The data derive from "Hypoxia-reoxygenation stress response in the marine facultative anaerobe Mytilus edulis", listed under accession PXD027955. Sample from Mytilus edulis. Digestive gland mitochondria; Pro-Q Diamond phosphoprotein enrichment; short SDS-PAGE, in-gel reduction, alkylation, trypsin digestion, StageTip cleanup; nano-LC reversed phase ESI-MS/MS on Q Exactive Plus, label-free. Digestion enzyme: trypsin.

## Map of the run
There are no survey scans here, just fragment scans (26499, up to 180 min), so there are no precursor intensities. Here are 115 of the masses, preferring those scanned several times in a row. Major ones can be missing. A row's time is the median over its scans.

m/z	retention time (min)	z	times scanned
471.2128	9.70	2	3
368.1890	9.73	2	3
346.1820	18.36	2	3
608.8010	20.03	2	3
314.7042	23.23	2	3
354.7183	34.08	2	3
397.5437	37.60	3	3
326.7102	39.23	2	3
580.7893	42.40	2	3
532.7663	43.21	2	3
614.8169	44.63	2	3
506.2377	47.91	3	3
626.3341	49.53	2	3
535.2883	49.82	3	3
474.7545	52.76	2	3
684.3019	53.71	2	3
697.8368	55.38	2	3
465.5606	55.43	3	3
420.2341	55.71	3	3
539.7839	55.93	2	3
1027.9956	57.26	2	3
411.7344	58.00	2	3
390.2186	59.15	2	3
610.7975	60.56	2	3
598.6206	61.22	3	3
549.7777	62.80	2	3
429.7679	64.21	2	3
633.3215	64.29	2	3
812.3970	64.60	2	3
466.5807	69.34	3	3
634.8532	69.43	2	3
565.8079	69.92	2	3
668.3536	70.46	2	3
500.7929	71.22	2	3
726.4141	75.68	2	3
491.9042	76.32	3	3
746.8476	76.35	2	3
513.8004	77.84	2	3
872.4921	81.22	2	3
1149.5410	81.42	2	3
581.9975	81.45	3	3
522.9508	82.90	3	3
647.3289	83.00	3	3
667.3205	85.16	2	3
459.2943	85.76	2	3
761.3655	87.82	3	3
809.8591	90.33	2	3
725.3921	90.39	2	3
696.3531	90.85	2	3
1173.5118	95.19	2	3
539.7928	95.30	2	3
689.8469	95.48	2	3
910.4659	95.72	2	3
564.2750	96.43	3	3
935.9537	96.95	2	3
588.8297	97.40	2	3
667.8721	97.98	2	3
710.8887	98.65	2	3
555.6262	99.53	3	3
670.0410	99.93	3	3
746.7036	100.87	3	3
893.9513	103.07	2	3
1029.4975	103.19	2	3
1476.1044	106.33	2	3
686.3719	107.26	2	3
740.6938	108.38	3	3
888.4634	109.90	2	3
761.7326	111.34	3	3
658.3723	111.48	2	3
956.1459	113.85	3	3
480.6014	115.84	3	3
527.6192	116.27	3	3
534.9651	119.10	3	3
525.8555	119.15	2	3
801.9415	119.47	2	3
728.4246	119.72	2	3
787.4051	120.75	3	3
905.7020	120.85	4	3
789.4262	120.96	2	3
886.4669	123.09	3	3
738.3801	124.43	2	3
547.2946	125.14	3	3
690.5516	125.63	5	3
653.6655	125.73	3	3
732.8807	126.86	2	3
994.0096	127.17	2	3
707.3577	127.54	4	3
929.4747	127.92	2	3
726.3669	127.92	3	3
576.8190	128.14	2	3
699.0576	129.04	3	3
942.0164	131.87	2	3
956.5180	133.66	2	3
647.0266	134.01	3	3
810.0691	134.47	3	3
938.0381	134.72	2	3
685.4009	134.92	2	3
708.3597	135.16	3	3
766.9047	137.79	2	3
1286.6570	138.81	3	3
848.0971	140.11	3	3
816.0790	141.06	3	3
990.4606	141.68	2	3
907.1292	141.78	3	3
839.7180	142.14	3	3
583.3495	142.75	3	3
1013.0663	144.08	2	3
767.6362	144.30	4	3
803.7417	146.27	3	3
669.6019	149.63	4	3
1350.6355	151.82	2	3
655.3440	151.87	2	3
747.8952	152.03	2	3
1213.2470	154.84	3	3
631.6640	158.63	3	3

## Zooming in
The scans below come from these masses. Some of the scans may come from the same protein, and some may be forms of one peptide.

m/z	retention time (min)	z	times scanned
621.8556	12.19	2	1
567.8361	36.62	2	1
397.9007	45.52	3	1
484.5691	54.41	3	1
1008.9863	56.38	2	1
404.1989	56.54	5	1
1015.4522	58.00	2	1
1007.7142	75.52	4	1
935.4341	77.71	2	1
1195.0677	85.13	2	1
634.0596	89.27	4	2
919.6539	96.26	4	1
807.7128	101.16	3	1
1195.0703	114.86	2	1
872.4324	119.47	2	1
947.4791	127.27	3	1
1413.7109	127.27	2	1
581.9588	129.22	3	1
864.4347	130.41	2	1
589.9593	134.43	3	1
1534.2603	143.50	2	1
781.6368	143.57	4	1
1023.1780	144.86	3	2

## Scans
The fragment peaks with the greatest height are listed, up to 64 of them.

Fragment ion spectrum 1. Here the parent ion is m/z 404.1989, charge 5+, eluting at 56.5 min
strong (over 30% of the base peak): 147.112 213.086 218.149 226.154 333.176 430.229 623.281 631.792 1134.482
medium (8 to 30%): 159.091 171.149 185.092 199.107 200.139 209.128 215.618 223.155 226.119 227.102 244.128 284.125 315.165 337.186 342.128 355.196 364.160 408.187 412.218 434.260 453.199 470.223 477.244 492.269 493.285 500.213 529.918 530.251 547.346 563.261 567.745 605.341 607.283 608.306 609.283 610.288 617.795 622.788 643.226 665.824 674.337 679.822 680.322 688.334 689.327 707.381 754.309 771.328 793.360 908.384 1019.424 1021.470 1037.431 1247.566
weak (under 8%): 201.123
Assignments: y1 (147.112), y2 (218.149), y3 (333.176), y4 (430.229), y4++ (215.618), b2 (226.154), b3 (355.196), b4 (470.223), b6 (771.328), b9++ (563.261), b10++ (631.792), b11++ (688.334), b13+++ (529.918), y2-H2O (200.139), y2-NH3 (201.123), y3-H2O (315.165), y4-H2O (412.218), b2-NH3 (209.128), b3-H2O (337.186), b4-NH3 (453.199), b4-NH3++ (227.102), b6-NH3 (754.309), b10-H2O++ (622.788), b10-NH3++ (623.281), b11-NH3++ (679.822), int. PD-CO (185.092), int. PD (213.086), int. DK (244.128), int. PDA (284.125), int. PED (342.128), int. PEH (364.160), int. PEHI (477.244), int. PEHIPD (689.327), immonium W (159.091), b13+++ isotope (530.251), b11-NH3++ isotope (680.322)
Sequences that fit:
1. KPEDWDKPEHIPDPDAK (confidence 0.99)

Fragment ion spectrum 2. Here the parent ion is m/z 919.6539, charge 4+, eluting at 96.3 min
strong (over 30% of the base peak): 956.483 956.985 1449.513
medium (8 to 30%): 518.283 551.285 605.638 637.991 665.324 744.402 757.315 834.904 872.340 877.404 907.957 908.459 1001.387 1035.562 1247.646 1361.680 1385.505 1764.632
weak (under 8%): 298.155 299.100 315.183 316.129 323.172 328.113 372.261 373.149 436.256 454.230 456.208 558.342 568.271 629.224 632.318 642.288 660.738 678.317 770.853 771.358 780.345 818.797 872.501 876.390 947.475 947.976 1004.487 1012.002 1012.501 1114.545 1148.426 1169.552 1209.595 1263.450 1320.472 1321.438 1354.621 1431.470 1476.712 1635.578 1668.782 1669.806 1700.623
Assignments: y3 (372.261), y4 (558.342), y6 (744.402), y7 (872.501), y8 (1035.562), y8++ (518.283), y10 (1247.646), y11 (1361.680), y12 (1476.712), y15++ (907.957), y15+++ (605.638), y16++ (956.483), y16+++ (637.991), b4 (456.208), b5 (642.288), b6 (757.315), b7 (872.340), b8 (1001.387), b9 (1148.426), b10 (1263.450), b11 (1320.472), b11++ (660.738), b12 (1449.513), b13 (1635.578), b14 (1764.632), y16-H2O++ (947.475), y16-NH3++ (947.976), y17-H2O++ (1012.002), y17-NH3++ (1012.501), y19-H2O++ (1169.552), b3-H2O (323.172), b12-CH4SO (1385.505), int. WK (315.183), int. EW (316.129), int. PDD (328.113), int. GEW (373.149), int. PPQI (436.256), int. PQID (454.230), int. PPQID (551.285), int. PQIDN (568.271), int. PDDWD (629.224), int. PPQIDN (665.324), y15++ isotope (908.459), y16++ isotope (956.985)
Sequences that fit:
1. KPDDWDDEM[Oxidation]DGEWEPPQIDNPDYKGEWKPK (confidence 0.99)

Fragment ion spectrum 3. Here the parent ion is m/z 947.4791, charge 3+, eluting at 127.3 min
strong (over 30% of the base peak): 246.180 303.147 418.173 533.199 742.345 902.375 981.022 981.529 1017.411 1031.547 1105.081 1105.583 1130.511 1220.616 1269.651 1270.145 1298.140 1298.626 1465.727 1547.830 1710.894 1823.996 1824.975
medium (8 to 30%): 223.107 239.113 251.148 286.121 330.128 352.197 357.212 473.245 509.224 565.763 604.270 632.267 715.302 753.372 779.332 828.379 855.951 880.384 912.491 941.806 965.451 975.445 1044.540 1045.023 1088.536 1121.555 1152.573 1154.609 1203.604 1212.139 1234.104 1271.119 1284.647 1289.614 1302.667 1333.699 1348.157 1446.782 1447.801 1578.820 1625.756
Assignments: y2 (246.180), y6 (753.372), y8 (965.451), y9 (1121.555), y10 (1220.616), y11 (1333.699), y12 (1446.782), y13 (1547.830), y14 (1710.894), y14++ (855.951), y15 (1823.996), y15++ (912.491), y16++ (981.022), y17++ (1031.547), y18++ (1105.081), y19++ (1154.609), y20++ (1212.139), y21++ (1269.651), b2 (303.147), b3 (418.173), b4 (533.199), b5 (632.267), b6 (779.332), b7 (880.384), b8++ (509.224), b9 (1130.511), b9++ (565.763), y3-H2O (357.212), y10-NH3 (1203.604), b2-NH3 (286.121), b21-NH3++ (1289.614), a5 (604.270), precursor-NH3+++ (941.806), int. TH (239.113), int. HL (251.148), int. DDV (330.128), int. THL (352.197), y16++ isotope (981.529), y18++ isotope (1105.583), y21++ isotope (1270.145)
Sequences that fit:
1. C[Propionamide]KDDVFTHLYTLIVRPDNTYEVK (confidence 0.75)

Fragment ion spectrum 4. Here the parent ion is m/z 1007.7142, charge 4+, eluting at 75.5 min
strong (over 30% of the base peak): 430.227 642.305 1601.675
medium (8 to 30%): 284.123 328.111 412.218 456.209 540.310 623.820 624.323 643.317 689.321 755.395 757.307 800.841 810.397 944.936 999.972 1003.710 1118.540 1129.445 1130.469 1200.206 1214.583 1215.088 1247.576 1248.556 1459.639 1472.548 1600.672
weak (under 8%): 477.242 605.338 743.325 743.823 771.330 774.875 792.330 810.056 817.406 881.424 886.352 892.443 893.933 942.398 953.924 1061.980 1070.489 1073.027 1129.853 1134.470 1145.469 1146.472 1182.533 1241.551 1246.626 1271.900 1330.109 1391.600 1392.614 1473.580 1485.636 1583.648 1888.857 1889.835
Assignments: y4 (430.227), y6 (642.305), y7 (755.395), y8 (892.443), y10 (1118.540), y11 (1246.626), y11++ (623.820), y16 (1888.857), y16++ (944.936), y18++ (1073.027), y21++ (1214.583), y21+++ (810.056), b4 (456.209), b6 (757.307), b7 (886.352), b9 (1129.445), b12 (1485.636), b12++ (743.325), b13 (1600.672), b13++ (800.841), b16++ (942.398), b18++ (1070.489), b23++ (1391.600), b30+++ (1200.206), y4-H2O (412.218), y17-H2O++ (999.972), b13-NH3 (1583.648), b13-NH3++ (792.330), b18-NH3++ (1061.980), int. DPA (284.123), int. PDD (328.111), int. PEHI (477.242), int. PADKK (540.310), int. PEHIPD (689.321), int. PEDWDK (771.330), y11++ isotope (624.323), b12++ isotope (743.823), y21+++ isotope (810.397), y21++ isotope (1215.088), b13 isotope (1601.675)
Sequences that fit:
1. KPDDWDENEKIDDPADKKPEDWDKPEHIPDPDAK (confidence 0.90)

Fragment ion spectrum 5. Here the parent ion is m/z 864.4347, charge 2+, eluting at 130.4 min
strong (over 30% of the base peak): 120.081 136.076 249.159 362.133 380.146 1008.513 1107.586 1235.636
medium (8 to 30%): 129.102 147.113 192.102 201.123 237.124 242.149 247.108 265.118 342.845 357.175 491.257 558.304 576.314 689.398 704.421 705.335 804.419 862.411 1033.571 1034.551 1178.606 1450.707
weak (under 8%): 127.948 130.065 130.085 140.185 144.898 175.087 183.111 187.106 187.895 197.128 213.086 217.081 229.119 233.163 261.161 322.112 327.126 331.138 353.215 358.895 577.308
Assignments: y1 (147.113), y4 (576.314), y5 (689.398), y6 (804.419), y8 (1008.513), y9 (1107.586), y10 (1178.606), y11 (1235.636), b2 (265.118), b3 (380.146), y1-H2O (129.102), y1-NH3 (130.085), y4-H2O (558.304), b2-H2O (247.108), b3-H2O (362.133), a2 (237.124), int. DI-CO (201.123), int. TD (217.081), int. DI (229.119), int. IGA (242.149), int. W[Oxidation]Q (331.138), int. DIGA (357.175), immonium F (120.081), immonium Y (136.076)
Sequences that fit:
1. YTDIGAVGFDLW[Oxidation]QVK (confidence 0.70)

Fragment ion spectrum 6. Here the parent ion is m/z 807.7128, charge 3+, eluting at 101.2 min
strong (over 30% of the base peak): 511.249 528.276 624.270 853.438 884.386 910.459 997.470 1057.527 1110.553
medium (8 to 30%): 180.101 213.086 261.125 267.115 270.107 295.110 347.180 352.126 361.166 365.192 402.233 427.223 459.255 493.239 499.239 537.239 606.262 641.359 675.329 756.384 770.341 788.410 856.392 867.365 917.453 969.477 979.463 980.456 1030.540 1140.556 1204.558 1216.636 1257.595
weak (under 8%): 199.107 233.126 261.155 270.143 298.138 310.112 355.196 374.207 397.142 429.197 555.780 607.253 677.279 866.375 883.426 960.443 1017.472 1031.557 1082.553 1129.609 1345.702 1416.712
Assignments: y4 (402.233), y5 (459.255), y9 (960.443), y10 (1017.472), b3 (365.192), b5 (537.239), b6 (624.270), b7++ (361.166), b8 (884.386), b9 (997.470), b9++ (499.239), b10 (1110.553), b10++ (555.780), b11 (1257.595), b3-H2O (347.180), b6-H2O (606.262), b8-H2O (866.375), b8-NH3 (867.365), b9-H2O (979.463), a8 (856.392), a9 (969.477), a10 (1082.553), int. PY-CO (233.126), int. PY (261.125), int. M[Oxidation]F-CO (267.115), int. M[Oxidation]F (295.110), int. HGD (310.112), int. PYL (374.207), int. HGDS (397.142)
Sequences that fit:
1. NLHGDSPYLIM[Oxidation]FGP[Oxidation]DIC[Carbamidomethyl]GPGTK (confidence 0.70)

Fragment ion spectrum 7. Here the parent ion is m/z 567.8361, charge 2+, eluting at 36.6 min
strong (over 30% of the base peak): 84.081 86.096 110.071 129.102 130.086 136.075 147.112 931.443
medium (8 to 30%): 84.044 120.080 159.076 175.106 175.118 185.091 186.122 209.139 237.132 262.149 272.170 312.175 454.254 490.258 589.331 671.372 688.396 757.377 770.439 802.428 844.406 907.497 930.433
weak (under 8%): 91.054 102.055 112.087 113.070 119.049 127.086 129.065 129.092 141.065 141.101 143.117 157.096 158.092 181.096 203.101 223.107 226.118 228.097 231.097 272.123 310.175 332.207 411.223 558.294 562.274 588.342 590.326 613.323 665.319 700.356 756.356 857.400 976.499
Assignments: y1 (147.112), y2 (310.175), y3 (411.223), y4 (558.294), y5 (671.372), y6 (770.439), y7 (907.497), y7++ (454.254), y1-H2O (129.102), y1-NH3 (130.086), immonium K-NH3 (84.081), immonium L/I (86.096), immonium H (110.071), immonium F (120.080), immonium Y (136.075)
Sequences that fit:
1. KVHVIFTYK (confidence 0.99)

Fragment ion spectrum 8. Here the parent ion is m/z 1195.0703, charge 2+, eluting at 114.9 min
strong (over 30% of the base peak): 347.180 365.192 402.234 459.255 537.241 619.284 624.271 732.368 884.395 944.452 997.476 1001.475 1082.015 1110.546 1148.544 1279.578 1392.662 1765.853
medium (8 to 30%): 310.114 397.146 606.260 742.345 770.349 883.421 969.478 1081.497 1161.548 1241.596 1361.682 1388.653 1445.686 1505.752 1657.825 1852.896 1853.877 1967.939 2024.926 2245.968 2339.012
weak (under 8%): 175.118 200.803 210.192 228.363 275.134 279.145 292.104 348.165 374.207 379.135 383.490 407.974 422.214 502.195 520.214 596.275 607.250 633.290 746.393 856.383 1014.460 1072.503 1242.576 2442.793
Assignments: y4 (402.234), y5 (459.255), y6 (619.284), y7 (732.368), y9 (944.452), y10 (1001.475), y11 (1148.544), y12 (1279.578), y13 (1392.662), y14 (1505.752), y16 (1765.853), y16++ (883.421), y17 (1852.896), y18 (1967.939), y19 (2024.926), y20++ (1081.497), b3 (365.192), b4 (422.214), b5 (537.241), b6 (624.271), b8 (884.395), b9 (997.476), b10 (1110.546), b11 (1241.596), b12 (1388.653), b13 (1445.686), y20-H2O++ (1072.503), b3-H2O (347.180), b3-NH3 (348.165), b5-NH3 (520.214), b6-H2O (606.260), b6-NH3 (607.250), a6 (596.275), a9 (969.478), int. HGD (310.114), int. PYL (374.207), int. HGDS (397.146)
Sequences that fit:
1. NLHGDSPYLIMFGPDIC[Carbamidomethyl]GPGTK (confidence 0.99)

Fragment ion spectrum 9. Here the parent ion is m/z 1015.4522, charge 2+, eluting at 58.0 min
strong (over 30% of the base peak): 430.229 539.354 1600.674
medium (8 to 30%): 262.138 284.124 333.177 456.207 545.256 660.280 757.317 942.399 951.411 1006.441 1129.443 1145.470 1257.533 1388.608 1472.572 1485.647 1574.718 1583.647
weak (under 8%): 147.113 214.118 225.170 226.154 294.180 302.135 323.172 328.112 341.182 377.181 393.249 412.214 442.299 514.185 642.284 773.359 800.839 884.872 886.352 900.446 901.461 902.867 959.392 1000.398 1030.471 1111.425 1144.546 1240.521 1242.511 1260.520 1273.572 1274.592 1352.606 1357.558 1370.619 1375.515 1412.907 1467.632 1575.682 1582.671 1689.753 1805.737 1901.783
Compared with scan 4, the neutral mass is about 1997.94 Da lighter. The peaks in common include scan 4's b4, b6, b7, b9, b12, b13, b13++ and b16++.
Assignments: y1 (147.113), y2 (262.138), y3 (333.177), y4 (430.229), y5 (545.256), y6 (660.280), y7 (773.359), y8 (901.461), y10 (1144.546), y11 (1273.572), y12 (1388.608), y15++ (902.867), y16 (1901.783), y16++ (951.411), b2 (226.154), b3 (341.182), b4 (456.207), b5 (642.284), b6 (757.317), b7 (886.352), b8 (1000.398), b9 (1129.443), b10 (1257.533), b11 (1370.619), b12 (1485.647), b13 (1600.674), b13++ (800.839), b15++ (884.872), b16++ (942.399), y4-H2O (412.214), b3-H2O (323.172), b9-H2O (1111.425), b10-NH3 (1240.521), b11-H2O (1352.606), b12-H2O (1467.632), b13-H2O (1582.671), b13-NH3 (1583.647), precursor-H2O++ (1006.441), int. DPA (284.124), int. PDD (328.112)
Sequences that fit:
1. KPDDWDENEKIDDPADK (confidence 0.99)

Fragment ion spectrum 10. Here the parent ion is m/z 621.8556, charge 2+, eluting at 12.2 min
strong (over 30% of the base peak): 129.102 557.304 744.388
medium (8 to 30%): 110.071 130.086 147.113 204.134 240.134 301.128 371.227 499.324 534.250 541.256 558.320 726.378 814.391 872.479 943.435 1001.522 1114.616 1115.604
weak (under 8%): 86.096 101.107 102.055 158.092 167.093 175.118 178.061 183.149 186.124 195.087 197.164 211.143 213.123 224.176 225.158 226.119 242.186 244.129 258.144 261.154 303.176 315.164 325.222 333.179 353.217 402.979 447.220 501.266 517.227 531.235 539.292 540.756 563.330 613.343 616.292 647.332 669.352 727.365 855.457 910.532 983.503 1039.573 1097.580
Assignments: y1 (147.113), y2 (204.134), y3 (333.179), y4 (447.220), y5 (534.250), y6 (647.332), y7 (744.388), y8 (872.479), y9 (1001.522), y9++ (501.266), y10 (1114.616), b2 (242.186), b3 (371.227), b4 (499.324), b8 (910.532), b9 (1039.573), y1-H2O (129.102), y1-NH3 (130.086), y2-H2O (186.124), y3-H2O (315.164), y5-NH3 (517.227), y7-H2O (726.378), y7-NH3 (727.365), y8-NH3 (855.457), y9-H2O (983.503), y10-NH3 (1097.580), b2-H2O (224.176), b2-NH3 (225.158), b3-H2O (353.217), a1 (101.107), precursor-NH3++ (613.343), int. PI-CO (183.149), int. PI (211.143), int. EK-H2O (240.134), int. EK (258.144), immonium L/I (86.096), immonium E (102.055)
Sequences that fit:
1. KLEKPISNEGK (confidence 0.99)

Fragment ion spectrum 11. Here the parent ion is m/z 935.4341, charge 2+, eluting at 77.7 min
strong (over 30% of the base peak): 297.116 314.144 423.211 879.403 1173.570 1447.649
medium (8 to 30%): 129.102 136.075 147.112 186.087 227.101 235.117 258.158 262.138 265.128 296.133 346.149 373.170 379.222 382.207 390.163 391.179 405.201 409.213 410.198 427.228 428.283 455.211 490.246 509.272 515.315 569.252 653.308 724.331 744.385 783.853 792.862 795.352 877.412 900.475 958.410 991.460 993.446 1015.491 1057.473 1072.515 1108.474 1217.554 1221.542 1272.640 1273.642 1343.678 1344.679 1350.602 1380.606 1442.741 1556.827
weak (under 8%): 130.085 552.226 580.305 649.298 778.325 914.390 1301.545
Assignments: y1 (147.112), y2 (262.138), y3 (391.179), y4 (490.246), y5 (653.308), y7 (879.403), y8 (993.446), y9 (1108.474), y10 (1221.542), y11 (1350.602), y12 (1447.649), y12++ (724.331), y13++ (792.862), b3 (423.211), b5 (649.298), b7 (877.412), b8 (991.460), b10 (1217.554), b11 (1380.606), y1-H2O (129.102), y1-NH3 (130.085), y3-H2O (373.170), y13-H2O++ (783.853), b3-H2O (405.201), b6-H2O (744.385), a2 (258.158), int. PE (227.101), int. HP (235.117), int. PEY (390.163), int. PEID (455.211), int. PEIDN (569.252), immonium Y (136.075)
Sequences that fit:
1. WVHPEIDNPEYVEDK (confidence 0.99)
Likely co-fragmented peptide: QGQIVAVTGDGVNDSPALK, charge 2, m/z 934.99; its peaks: b2 (186.087), b3 (314.144), b4 (427.228), y4 (428.283), y5 (515.315), y9 (900.475), y11 (1072.515), y12 (1173.570), y13 (1272.640), y14 (1343.678), y15 (1442.741)

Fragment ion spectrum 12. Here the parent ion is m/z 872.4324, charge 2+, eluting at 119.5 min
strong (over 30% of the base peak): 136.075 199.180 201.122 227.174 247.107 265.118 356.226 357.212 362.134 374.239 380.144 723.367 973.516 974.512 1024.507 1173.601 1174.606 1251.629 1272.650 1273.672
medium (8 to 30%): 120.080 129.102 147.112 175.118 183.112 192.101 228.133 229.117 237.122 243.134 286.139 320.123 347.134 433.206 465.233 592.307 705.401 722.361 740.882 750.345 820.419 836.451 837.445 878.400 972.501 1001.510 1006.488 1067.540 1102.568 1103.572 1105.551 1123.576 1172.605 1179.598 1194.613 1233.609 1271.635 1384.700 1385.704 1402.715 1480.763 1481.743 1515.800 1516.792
Assignments: y1 (147.112), y3 (374.239), y4 (592.307), y6 (820.419), y8 (1024.507), y9 (1123.576), y10 (1194.613), y11 (1251.629), b2 (265.118), b3 (380.144), y1-H2O (129.102), y3-H2O (356.226), y3-NH3 (357.212), y8-H2O (1006.488), b2-H2O (247.107), b3-H2O (362.134), a2 (237.122), int. DI-CO (201.122), int. QV (228.133), int. DI (229.117), int. DIG (286.139), int. GFD (320.123), int. W[Dioxidation]Q (347.134), int. GFDL (433.206), immonium F (120.080), immonium Y (136.075)
Sequences that fit:
1. YTDIGAVGFDLW[Dioxidation]QVK (confidence 0.90)

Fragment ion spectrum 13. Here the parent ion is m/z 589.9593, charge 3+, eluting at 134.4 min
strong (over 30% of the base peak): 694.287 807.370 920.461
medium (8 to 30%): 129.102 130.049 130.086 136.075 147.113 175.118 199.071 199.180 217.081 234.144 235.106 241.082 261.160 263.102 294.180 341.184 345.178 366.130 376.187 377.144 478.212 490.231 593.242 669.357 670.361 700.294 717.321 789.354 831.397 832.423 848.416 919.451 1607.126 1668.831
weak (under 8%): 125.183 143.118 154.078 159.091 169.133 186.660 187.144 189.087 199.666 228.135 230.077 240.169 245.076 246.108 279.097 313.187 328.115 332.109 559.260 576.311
Assignments: y1 (147.113), y2 (234.144), y4 (478.212), y5 (593.242), y6 (694.287), y7 (807.370), y8 (920.461), b3 (246.108), b8 (848.416), y1-H2O (129.102), y1-NH3 (130.086), y3-H2O (345.178), y7-H2O (789.354), b4-H2O (341.184), b7-H2O (717.321), int. TD-CO (189.087), int. TD-H2O (199.071), int. TD (217.081), int. NI (228.135), int. DN (230.077), int. FD-CO (235.106), int. DE (245.076), int. IF (261.160), int. FD (263.102), int. TDD (332.109), int. IFD (376.187), int. FDN (377.144), int. IFDN (490.231)
Sequences that fit:
1. SGTIFDNILITDDESK (confidence 0.99)

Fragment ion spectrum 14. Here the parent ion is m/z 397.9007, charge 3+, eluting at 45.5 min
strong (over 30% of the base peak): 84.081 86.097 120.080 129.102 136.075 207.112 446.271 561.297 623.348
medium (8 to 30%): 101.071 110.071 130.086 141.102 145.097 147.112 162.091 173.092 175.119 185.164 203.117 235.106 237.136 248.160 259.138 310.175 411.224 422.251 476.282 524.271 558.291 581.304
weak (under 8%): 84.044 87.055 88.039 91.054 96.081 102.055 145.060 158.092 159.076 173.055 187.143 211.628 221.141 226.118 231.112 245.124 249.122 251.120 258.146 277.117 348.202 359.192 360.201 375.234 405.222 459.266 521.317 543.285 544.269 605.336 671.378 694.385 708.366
Relative to scan 7, this peptide measures about 57.02 Da heavier. Shared peaks include that scan's y1, y2, y3, y4 and y5.
Assignments: y1 (147.112), y2 (310.175), y3 (411.224), y4 (558.291), y5 (671.378), b3 (422.251), b3++ (211.628), b4 (521.317), y1-H2O (129.102), y1-NH3 (130.086), b3-NH3 (405.222), b3-NH3++ (203.117), immonium K-NH3 (84.081), immonium L/I (86.097), immonium H (110.071), immonium F (120.080), immonium Y (136.075)
Sequences that fit:
1. K[Carbamidomethyl]VHVIFTYK (confidence 0.50)
2. KVH[Carbamidomethyl]VIFTYK (confidence 0.20)
The site of the modification is ambiguous.

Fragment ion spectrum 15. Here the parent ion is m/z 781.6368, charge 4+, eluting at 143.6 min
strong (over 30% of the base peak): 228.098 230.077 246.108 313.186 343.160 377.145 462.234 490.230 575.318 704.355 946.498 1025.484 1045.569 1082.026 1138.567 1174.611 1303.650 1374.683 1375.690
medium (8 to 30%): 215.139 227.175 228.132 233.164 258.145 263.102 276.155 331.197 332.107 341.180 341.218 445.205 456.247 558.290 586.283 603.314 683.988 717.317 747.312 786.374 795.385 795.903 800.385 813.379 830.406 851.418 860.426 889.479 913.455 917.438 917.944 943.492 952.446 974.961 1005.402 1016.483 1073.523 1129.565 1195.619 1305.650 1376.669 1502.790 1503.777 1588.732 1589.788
Assignments: y2 (276.155), y3 (462.234), y4 (575.318), y5 (704.355), y6 (889.479), y7 (946.498), y8 (1045.569), y9 (1174.611), y10 (1303.650), y11 (1374.683), y12 (1502.790), y15++ (917.438), y16++ (974.961), y17++ (1025.484), y17+++ (683.988), y18++ (1082.026), y19++ (1138.567), b3 (246.108), y2-H2O (258.145), y3-NH3 (445.205), y4-NH3 (558.290), y14-NH3++ (851.418), y17-H2O++ (1016.483), y18-NH3++ (1073.523), y19-H2O++ (1129.565), b3-H2O (228.098), b4-H2O (341.180), b7-H2O (717.317), b8-H2O (830.406), b9-H2O (943.492), int. TI (215.139), int. IL (227.175), int. NI (228.132), int. DN (230.077), int. FD (263.102), int. TDD (332.107), int. NIL (341.218), int. DNI (343.160), int. FDN (377.145), int. DNIL (456.247), int. IFDN (490.230), y15++ isotope (917.944), y11 isotope (1375.690)
Sequences that fit:
1. SGTIFDNILITDDESKAEEVGK[Carbamidomethyl]ELWEK (confidence 0.90)

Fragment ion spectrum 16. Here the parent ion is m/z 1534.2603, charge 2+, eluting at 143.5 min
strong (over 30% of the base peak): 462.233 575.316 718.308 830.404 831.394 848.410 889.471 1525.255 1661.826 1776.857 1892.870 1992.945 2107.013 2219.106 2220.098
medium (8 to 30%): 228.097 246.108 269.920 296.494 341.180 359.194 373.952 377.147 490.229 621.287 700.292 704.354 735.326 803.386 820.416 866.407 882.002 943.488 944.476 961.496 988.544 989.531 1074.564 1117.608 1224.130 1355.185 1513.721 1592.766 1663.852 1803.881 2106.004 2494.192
Assignments: y3 (462.233), y4 (575.316), y5 (704.354), y7 (889.471), y8 (988.544), y14 (1661.826), y15 (1776.857), y17 (1992.945), y18 (2106.004), y19 (2219.106), b3 (246.108), b4 (359.194), b6 (621.287), b7 (735.326), b8 (848.410), b9 (961.496), b10 (1074.564), b3-H2O (228.097), b4-H2O (341.180), b7-NH3 (718.308), b8-H2O (830.404), b8-NH3 (831.394), b9-H2O (943.488), b9-NH3 (944.476), b17-NH3 (1803.881), a8 (820.416), precursor-NH3++ (1525.255), int. FDN (377.147), int. IFDN (490.229), y18 isotope (2107.013), y19 isotope (2220.098)
Sequences that fit:
1. SGTIFDNILITDDESKAEEVGKELWEK selected as M+1 (confidence 0.99)

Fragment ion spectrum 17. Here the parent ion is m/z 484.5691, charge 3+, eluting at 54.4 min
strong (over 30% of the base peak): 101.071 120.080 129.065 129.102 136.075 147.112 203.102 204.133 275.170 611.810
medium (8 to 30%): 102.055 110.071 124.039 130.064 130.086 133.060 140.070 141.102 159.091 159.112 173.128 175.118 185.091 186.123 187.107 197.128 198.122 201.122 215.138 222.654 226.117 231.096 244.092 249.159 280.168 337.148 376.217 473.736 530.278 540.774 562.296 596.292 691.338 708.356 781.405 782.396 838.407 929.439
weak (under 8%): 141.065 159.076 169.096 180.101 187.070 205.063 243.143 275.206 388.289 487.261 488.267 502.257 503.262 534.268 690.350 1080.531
Assignments: y1 (147.112), y2 (204.133), y3 (275.170), y4 (376.217), y5 (562.296), y6 (691.338), y7 (838.407), y9++ (540.774), b2 (129.065), b3 (244.092), y1-H2O (129.102), y1-NH3 (130.086), y2-H2O (186.123), y2-NH3 (187.107), y4-NH3++ (180.101), y8-H2O++ (503.262), y10-NH3++ (596.292), a2 (101.071), immonium E (102.055), immonium F (120.080), immonium W (159.091)
Sequences that fit:
1. GADQGK[Carbamidomethyl]FEWTAGK (confidence 0.75)

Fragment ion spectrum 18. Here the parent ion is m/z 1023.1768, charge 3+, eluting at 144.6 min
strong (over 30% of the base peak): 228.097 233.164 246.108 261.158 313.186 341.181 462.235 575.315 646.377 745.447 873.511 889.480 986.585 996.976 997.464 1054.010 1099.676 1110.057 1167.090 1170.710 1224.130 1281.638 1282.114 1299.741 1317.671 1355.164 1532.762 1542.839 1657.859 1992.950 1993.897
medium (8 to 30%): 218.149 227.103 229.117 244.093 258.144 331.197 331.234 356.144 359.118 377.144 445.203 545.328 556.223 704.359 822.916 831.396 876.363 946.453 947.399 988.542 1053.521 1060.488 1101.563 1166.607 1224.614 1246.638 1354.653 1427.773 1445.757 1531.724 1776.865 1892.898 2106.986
Against scan 15, the neutral mass is about 56.01 Da lighter. The peaks in common include that scan's b3, y3, y4 and y5.
Assignments: y3 (462.235), y4 (575.315), y5 (704.359), y7 (889.480), y8 (988.542), y10 (1246.638), y11 (1317.671), y12 (1445.757), y15 (1776.865), y16++ (946.453), y17 (1992.950), y17++ (996.976), y18++ (1053.521), y19++ (1110.057), y20++ (1166.607), y21++ (1224.130), y22++ (1281.638), y23++ (1355.164), b3 (246.108), y2-H2O (258.144), y3-NH3 (445.203), y12-H2O (1427.773), y14-NH3++ (822.916), y19-NH3++ (1101.563), b3-H2O (228.097), b4-H2O (341.181), b8-H2O (831.396), int. N[Deamidated]I (229.117), int. IF-CO (233.164), int. IF (261.158)
Sequences that fit:
1. SGTIFDN[Deamidated]ILITDDESKAEEVGKELWEK (confidence 0.90)
2. SGTIFDNILITDDESKAEEVGKELWEK selected as M+1 (confidence 0.05)
A deamidated peptide is hard to tell from a heavier isotope of the unmodified one.

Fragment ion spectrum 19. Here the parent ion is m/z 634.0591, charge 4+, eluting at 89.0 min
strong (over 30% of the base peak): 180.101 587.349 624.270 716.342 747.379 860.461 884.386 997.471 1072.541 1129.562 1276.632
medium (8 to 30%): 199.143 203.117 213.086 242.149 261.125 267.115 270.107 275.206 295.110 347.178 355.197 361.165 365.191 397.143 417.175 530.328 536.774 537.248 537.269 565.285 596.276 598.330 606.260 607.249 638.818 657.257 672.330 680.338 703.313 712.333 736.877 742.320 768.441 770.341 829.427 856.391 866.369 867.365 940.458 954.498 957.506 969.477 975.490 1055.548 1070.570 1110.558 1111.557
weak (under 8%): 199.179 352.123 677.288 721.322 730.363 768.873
Compared with scan 8, this peptide measures about 144.08 Da heavier. The peaks in common include scan 8's b3, b6, b8, b9 and b10.
Assignments: y2 (275.206), y5 (530.328), y6 (587.349), y7 (747.379), y8 (860.461), y9 (975.490), y10 (1072.541), y10++ (536.774), y11 (1129.562), y11++ (565.285), y12 (1276.632), y12++ (638.818), y13++ (712.333), y14++ (768.873), b3 (365.191), b6 (624.270), b7 (721.322), b7++ (361.165), b8 (884.386), b9 (997.471), b10 (1110.558), y11-H2O (1111.557), y13-CH4SO++ (680.338), y14-CH4SO++ (736.877), b3-H2O (347.178), b6-H2O (606.260), b6-NH3 (607.249), b7-H2O (703.313), b8-H2O (866.369), b8-NH3 (867.365), a6 (596.276), a8 (856.391), a9 (969.477), int. PD (213.086), int. IM[Oxidation] (261.125), int. M[Oxidation]F-CO (267.115), int. GPD (270.107), int. M[Oxidation]F (295.110), int. HGDS (397.143), int. FGPD (417.175), int. YLIM[Oxidation] (537.269)
Sequences that fit:
1. NLHGDSPYLIM[Oxidation]FGPDIC[Carbamidomethyl]GPGTKK (confidence 0.99)

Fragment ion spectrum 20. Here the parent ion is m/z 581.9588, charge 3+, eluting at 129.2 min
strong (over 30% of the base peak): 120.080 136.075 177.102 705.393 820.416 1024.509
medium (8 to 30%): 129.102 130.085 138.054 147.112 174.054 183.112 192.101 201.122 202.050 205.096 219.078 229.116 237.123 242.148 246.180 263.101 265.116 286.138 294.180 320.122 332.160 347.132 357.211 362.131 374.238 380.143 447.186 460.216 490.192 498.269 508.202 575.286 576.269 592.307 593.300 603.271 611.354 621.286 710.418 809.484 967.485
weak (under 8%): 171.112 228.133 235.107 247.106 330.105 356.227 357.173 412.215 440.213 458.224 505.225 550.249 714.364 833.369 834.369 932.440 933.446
Same neutral mass as scan 12, at another charge, but 10 min later. Recurring here: scan 12's b2, b3, y1, y3, y4, y6 and y8.
Assignments: y1 (147.112), y2 (246.180), y3 (374.238), y4 (592.307), y5 (705.393), y6 (820.416), y7 (967.485), y8 (1024.509), b2 (265.116), b3 (380.143), b5 (550.249), b6 (621.286), y1-H2O (129.102), y1-NH3 (130.085), y3-H2O (356.227), y3-NH3 (357.211), y4-NH3 (575.286), b2-H2O (247.106), b3-H2O (362.131), b6-H2O (603.271), a2 (237.123), int. IG (171.112), int. GF-CO (177.102), int. DI-CO (201.122), int. GF (205.096), int. QV (228.133), int. DI (229.116), int. FD-CO (235.107), int. IGA (242.148), int. FD (263.101), int. DIG (286.138), int. GFD (320.122), int. LW[Dioxidation] (332.160), int. W[Dioxidation]Q (347.132), int. DIGA (357.173), int. DLW[Dioxidation] (447.186), int. LW[Dioxidation]Q (460.216), immonium F (120.080), immonium Y (136.075)
Sequences that fit:
1. YTDIGAVGFDLW[Dioxidation]QVK (confidence 0.90)

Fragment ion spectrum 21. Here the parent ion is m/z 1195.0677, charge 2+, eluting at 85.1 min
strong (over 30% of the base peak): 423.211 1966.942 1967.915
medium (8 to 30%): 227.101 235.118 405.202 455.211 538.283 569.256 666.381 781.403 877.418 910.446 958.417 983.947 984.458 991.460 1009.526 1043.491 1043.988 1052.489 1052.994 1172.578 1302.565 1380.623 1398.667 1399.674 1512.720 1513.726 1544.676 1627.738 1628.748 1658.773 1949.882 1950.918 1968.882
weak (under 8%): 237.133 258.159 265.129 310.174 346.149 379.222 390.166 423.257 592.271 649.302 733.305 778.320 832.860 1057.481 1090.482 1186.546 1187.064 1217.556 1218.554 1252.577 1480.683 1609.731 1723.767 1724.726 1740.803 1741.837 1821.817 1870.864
Relative to scan 11, this peptide measures about 519.27 Da heavier. Shared peaks include scan 11's b3, b5, b7, b8, b10 and b11. Shifted by that mass: that scan's y1 to 666.381 (y5 here), y2 to 781.403 (y6 here), y3 to 910.446 (y7 here), y4 to 1009.526 (y8 here), y5 to 1172.578 (y9 here).
Assignments: y2 (310.174), y3 (423.257), y4 (538.283), y5 (666.381), y6 (781.403), y7 (910.446), y8 (1009.526), y9 (1172.578), y11 (1398.667), y12 (1512.720), y13 (1627.738), y14 (1740.803), y16 (1966.942), y17++ (1052.489), b3 (423.211), b5 (649.302), b7 (877.418), b8 (991.460), b10 (1217.556), b11 (1380.623), b14 (1723.767), b16++ (983.947), y13-H2O (1609.731), y17-H2O++ (1043.491), y17-NH3++ (1043.988), b3-H2O (405.202), a2 (258.159), precursor-NH3++ (1186.546), int. PE (227.101), int. HP (235.118), int. VH (237.133), int. PEY (390.166), int. PEID (455.211), int. PEIDN (569.256), int. PEYVED (733.305), y17++ isotope (1052.994), b10 isotope (1218.554), y11 isotope (1399.674), y12 isotope (1513.726), y13 isotope (1628.748)
Sequences that fit:
1. WVHPEIDNPEYVEDKDLYK (confidence 0.99)

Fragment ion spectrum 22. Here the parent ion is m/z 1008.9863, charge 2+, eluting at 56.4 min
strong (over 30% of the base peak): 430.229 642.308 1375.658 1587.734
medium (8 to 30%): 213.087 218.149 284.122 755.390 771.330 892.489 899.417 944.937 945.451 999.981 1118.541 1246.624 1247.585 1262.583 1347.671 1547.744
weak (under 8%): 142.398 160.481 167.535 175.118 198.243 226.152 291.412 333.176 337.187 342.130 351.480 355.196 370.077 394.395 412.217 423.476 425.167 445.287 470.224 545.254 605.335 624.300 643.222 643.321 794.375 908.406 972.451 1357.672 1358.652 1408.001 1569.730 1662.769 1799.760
Same neutral mass as scan 1, in a different charge state and at about the same time. The peaks in common include that scan's b2, b3, b4, b6, y2, y3 and y4.
Assignments: y2 (218.149), y3 (333.176), y4 (430.229), y5 (545.254), y6 (642.308), y7 (755.390), y10 (1118.541), y11 (1246.624), y13 (1547.744), y14 (1662.769), y16++ (944.937), b2 (226.152), b3 (355.196), b4 (470.224), b6 (771.330), b7 (899.417), b10 (1262.583), b11 (1375.658), b13 (1587.734), b13++ (794.375), y4-H2O (412.217), y6-H2O (624.300), b3-H2O (337.187), b13-H2O (1569.730), a11 (1347.671), precursor-H2O++ (999.981), int. PD (213.087), int. PDA (284.122), int. PED (342.130), int. PDPD (425.167)
Sequences that fit:
1. KPEDWDKPEHIPDPDAK (confidence 0.99)

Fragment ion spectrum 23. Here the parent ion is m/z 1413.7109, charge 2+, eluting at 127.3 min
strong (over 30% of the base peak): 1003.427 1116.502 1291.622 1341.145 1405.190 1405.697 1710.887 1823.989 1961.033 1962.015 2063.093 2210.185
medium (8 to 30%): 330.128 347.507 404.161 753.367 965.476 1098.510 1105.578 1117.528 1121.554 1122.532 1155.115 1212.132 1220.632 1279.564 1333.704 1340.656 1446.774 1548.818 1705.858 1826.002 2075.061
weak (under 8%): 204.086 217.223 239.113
Assignments: y6 (753.367), y8 (965.476), y9 (1121.554), y10 (1220.632), y11 (1333.704), y12 (1446.774), y14 (1710.887), y15 (1823.989), y16 (1961.033), y20++ (1212.132), b3 (404.161), b8 (1003.427), b9 (1116.502), b10 (1279.564), b14 (1705.858), b22++ (1340.656), b9-H2O (1098.510), precursor-NH3++ (1405.190), int. TH (239.113), int. DDV (330.128), precursor-NH3++ isotope (1405.697)
Sequences that fit:
1. C[Carbamidomethyl]KDDVFTHLYTLIVRPDNTYEVK (confidence 0.99)

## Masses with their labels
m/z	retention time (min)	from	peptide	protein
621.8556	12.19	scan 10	KLEKPISNEGK	Calreticulin (A0A8S3R7D4)
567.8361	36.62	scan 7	KVHVIFTYK	Calreticulin (A0A8S3R7D4)
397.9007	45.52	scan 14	K[Carbamidomethyl]VHVIFTYK (uncertain)	Calreticulin (A0A8S3R7D4), if the peptide is right
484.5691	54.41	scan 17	GADQGK[Carbamidomethyl]FEWTAGK (uncertain)	Calreticulin (A0A8S3R7D4), if the peptide is right
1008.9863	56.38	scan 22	KPEDWDKPEHIPDPDAK	Calreticulin (A0A8S3R7D4)
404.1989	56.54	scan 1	KPEDWDKPEHIPDPDAK	Calreticulin (A0A8S3R7D4)
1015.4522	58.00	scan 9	KPDDWDENEKIDDPADK	Calreticulin (A0A8S3R7D4)
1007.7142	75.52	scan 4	KPDDWDENEKIDDPADKKPEDWDKPEHIPDPDAK	Calreticulin (A0A8S3R7D4)
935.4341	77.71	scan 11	WVHPEIDNPEYVEDK	Calreticulin (A0A8S3R7D4)
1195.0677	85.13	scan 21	WVHPEIDNPEYVEDKDLYK	Calreticulin (A0A8S3R7D4)
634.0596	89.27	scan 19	NLHGDSPYLIM[Oxidation]FGPDIC[Carbamidomethyl]GPGTKK	Calreticulin (A0A8S3R7D4)
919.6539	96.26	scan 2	KPDDWDDEM[Oxidation]DGEWEPPQIDNPDYKGEWKPK	Calreticulin (A0A8S3R7D4)
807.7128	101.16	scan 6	NLHGDSPYLIM[Oxidation]FGP[Oxidation]DIC[Carbamidomethyl]GPGTK (uncertain)	Calreticulin (A0A8S3R7D4), if the peptide is right
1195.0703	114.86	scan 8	NLHGDSPYLIMFGPDIC[Carbamidomethyl]GPGTK	Calreticulin (A0A8S3R7D4)
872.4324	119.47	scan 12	YTDIGAVGFDLW[Dioxidation]QVK	Calreticulin (A0A8S3R7D4)
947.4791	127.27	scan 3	C[Propionamide]KDDVFTHLYTLIVRPDNTYEVK (uncertain)	Calreticulin (A0A8S3R7D4), if the peptide is right
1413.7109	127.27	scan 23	C[Carbamidomethyl]KDDVFTHLYTLIVRPDNTYEVK	Calreticulin (A0A8S3R7D4)
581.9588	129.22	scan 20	YTDIGAVGFDLW[Dioxidation]QVK	Calreticulin (A0A8S3R7D4)
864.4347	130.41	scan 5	YTDIGAVGFDLW[Oxidation]QVK (uncertain)	Calreticulin (A0A8S3R7D4), if the peptide is right
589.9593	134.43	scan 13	SGTIFDNILITDDESK	Calreticulin (A0A8S3R7D4)
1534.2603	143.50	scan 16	SGTIFDNILITDDESKAEEVGKELWEK selected as M+1	Calreticulin (A0A8S3R7D4)
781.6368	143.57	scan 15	SGTIFDNILITDDESKAEEVGK[Carbamidomethyl]ELWEK	Calreticulin (A0A8S3R7D4)
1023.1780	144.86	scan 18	SGTIFDN[Deamidated]ILITDDESKAEEVGKELWEK	Calreticulin (A0A8S3R7D4)

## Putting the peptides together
- Scans 1, 2, 4, 7, 8, 9, 10, 11, 12, 13, 15, 16, 18, 19, 20, 21, 22 and 23: 14 peptides of Calreticulin (MEDL_18512, A0A8S3R7D4). These scans cover residues 79-89, 121-151, 163-185, 215-278 and 289-349 of its 412 residues. Scans 3, 5, 6, 14 and 17 may belong here too.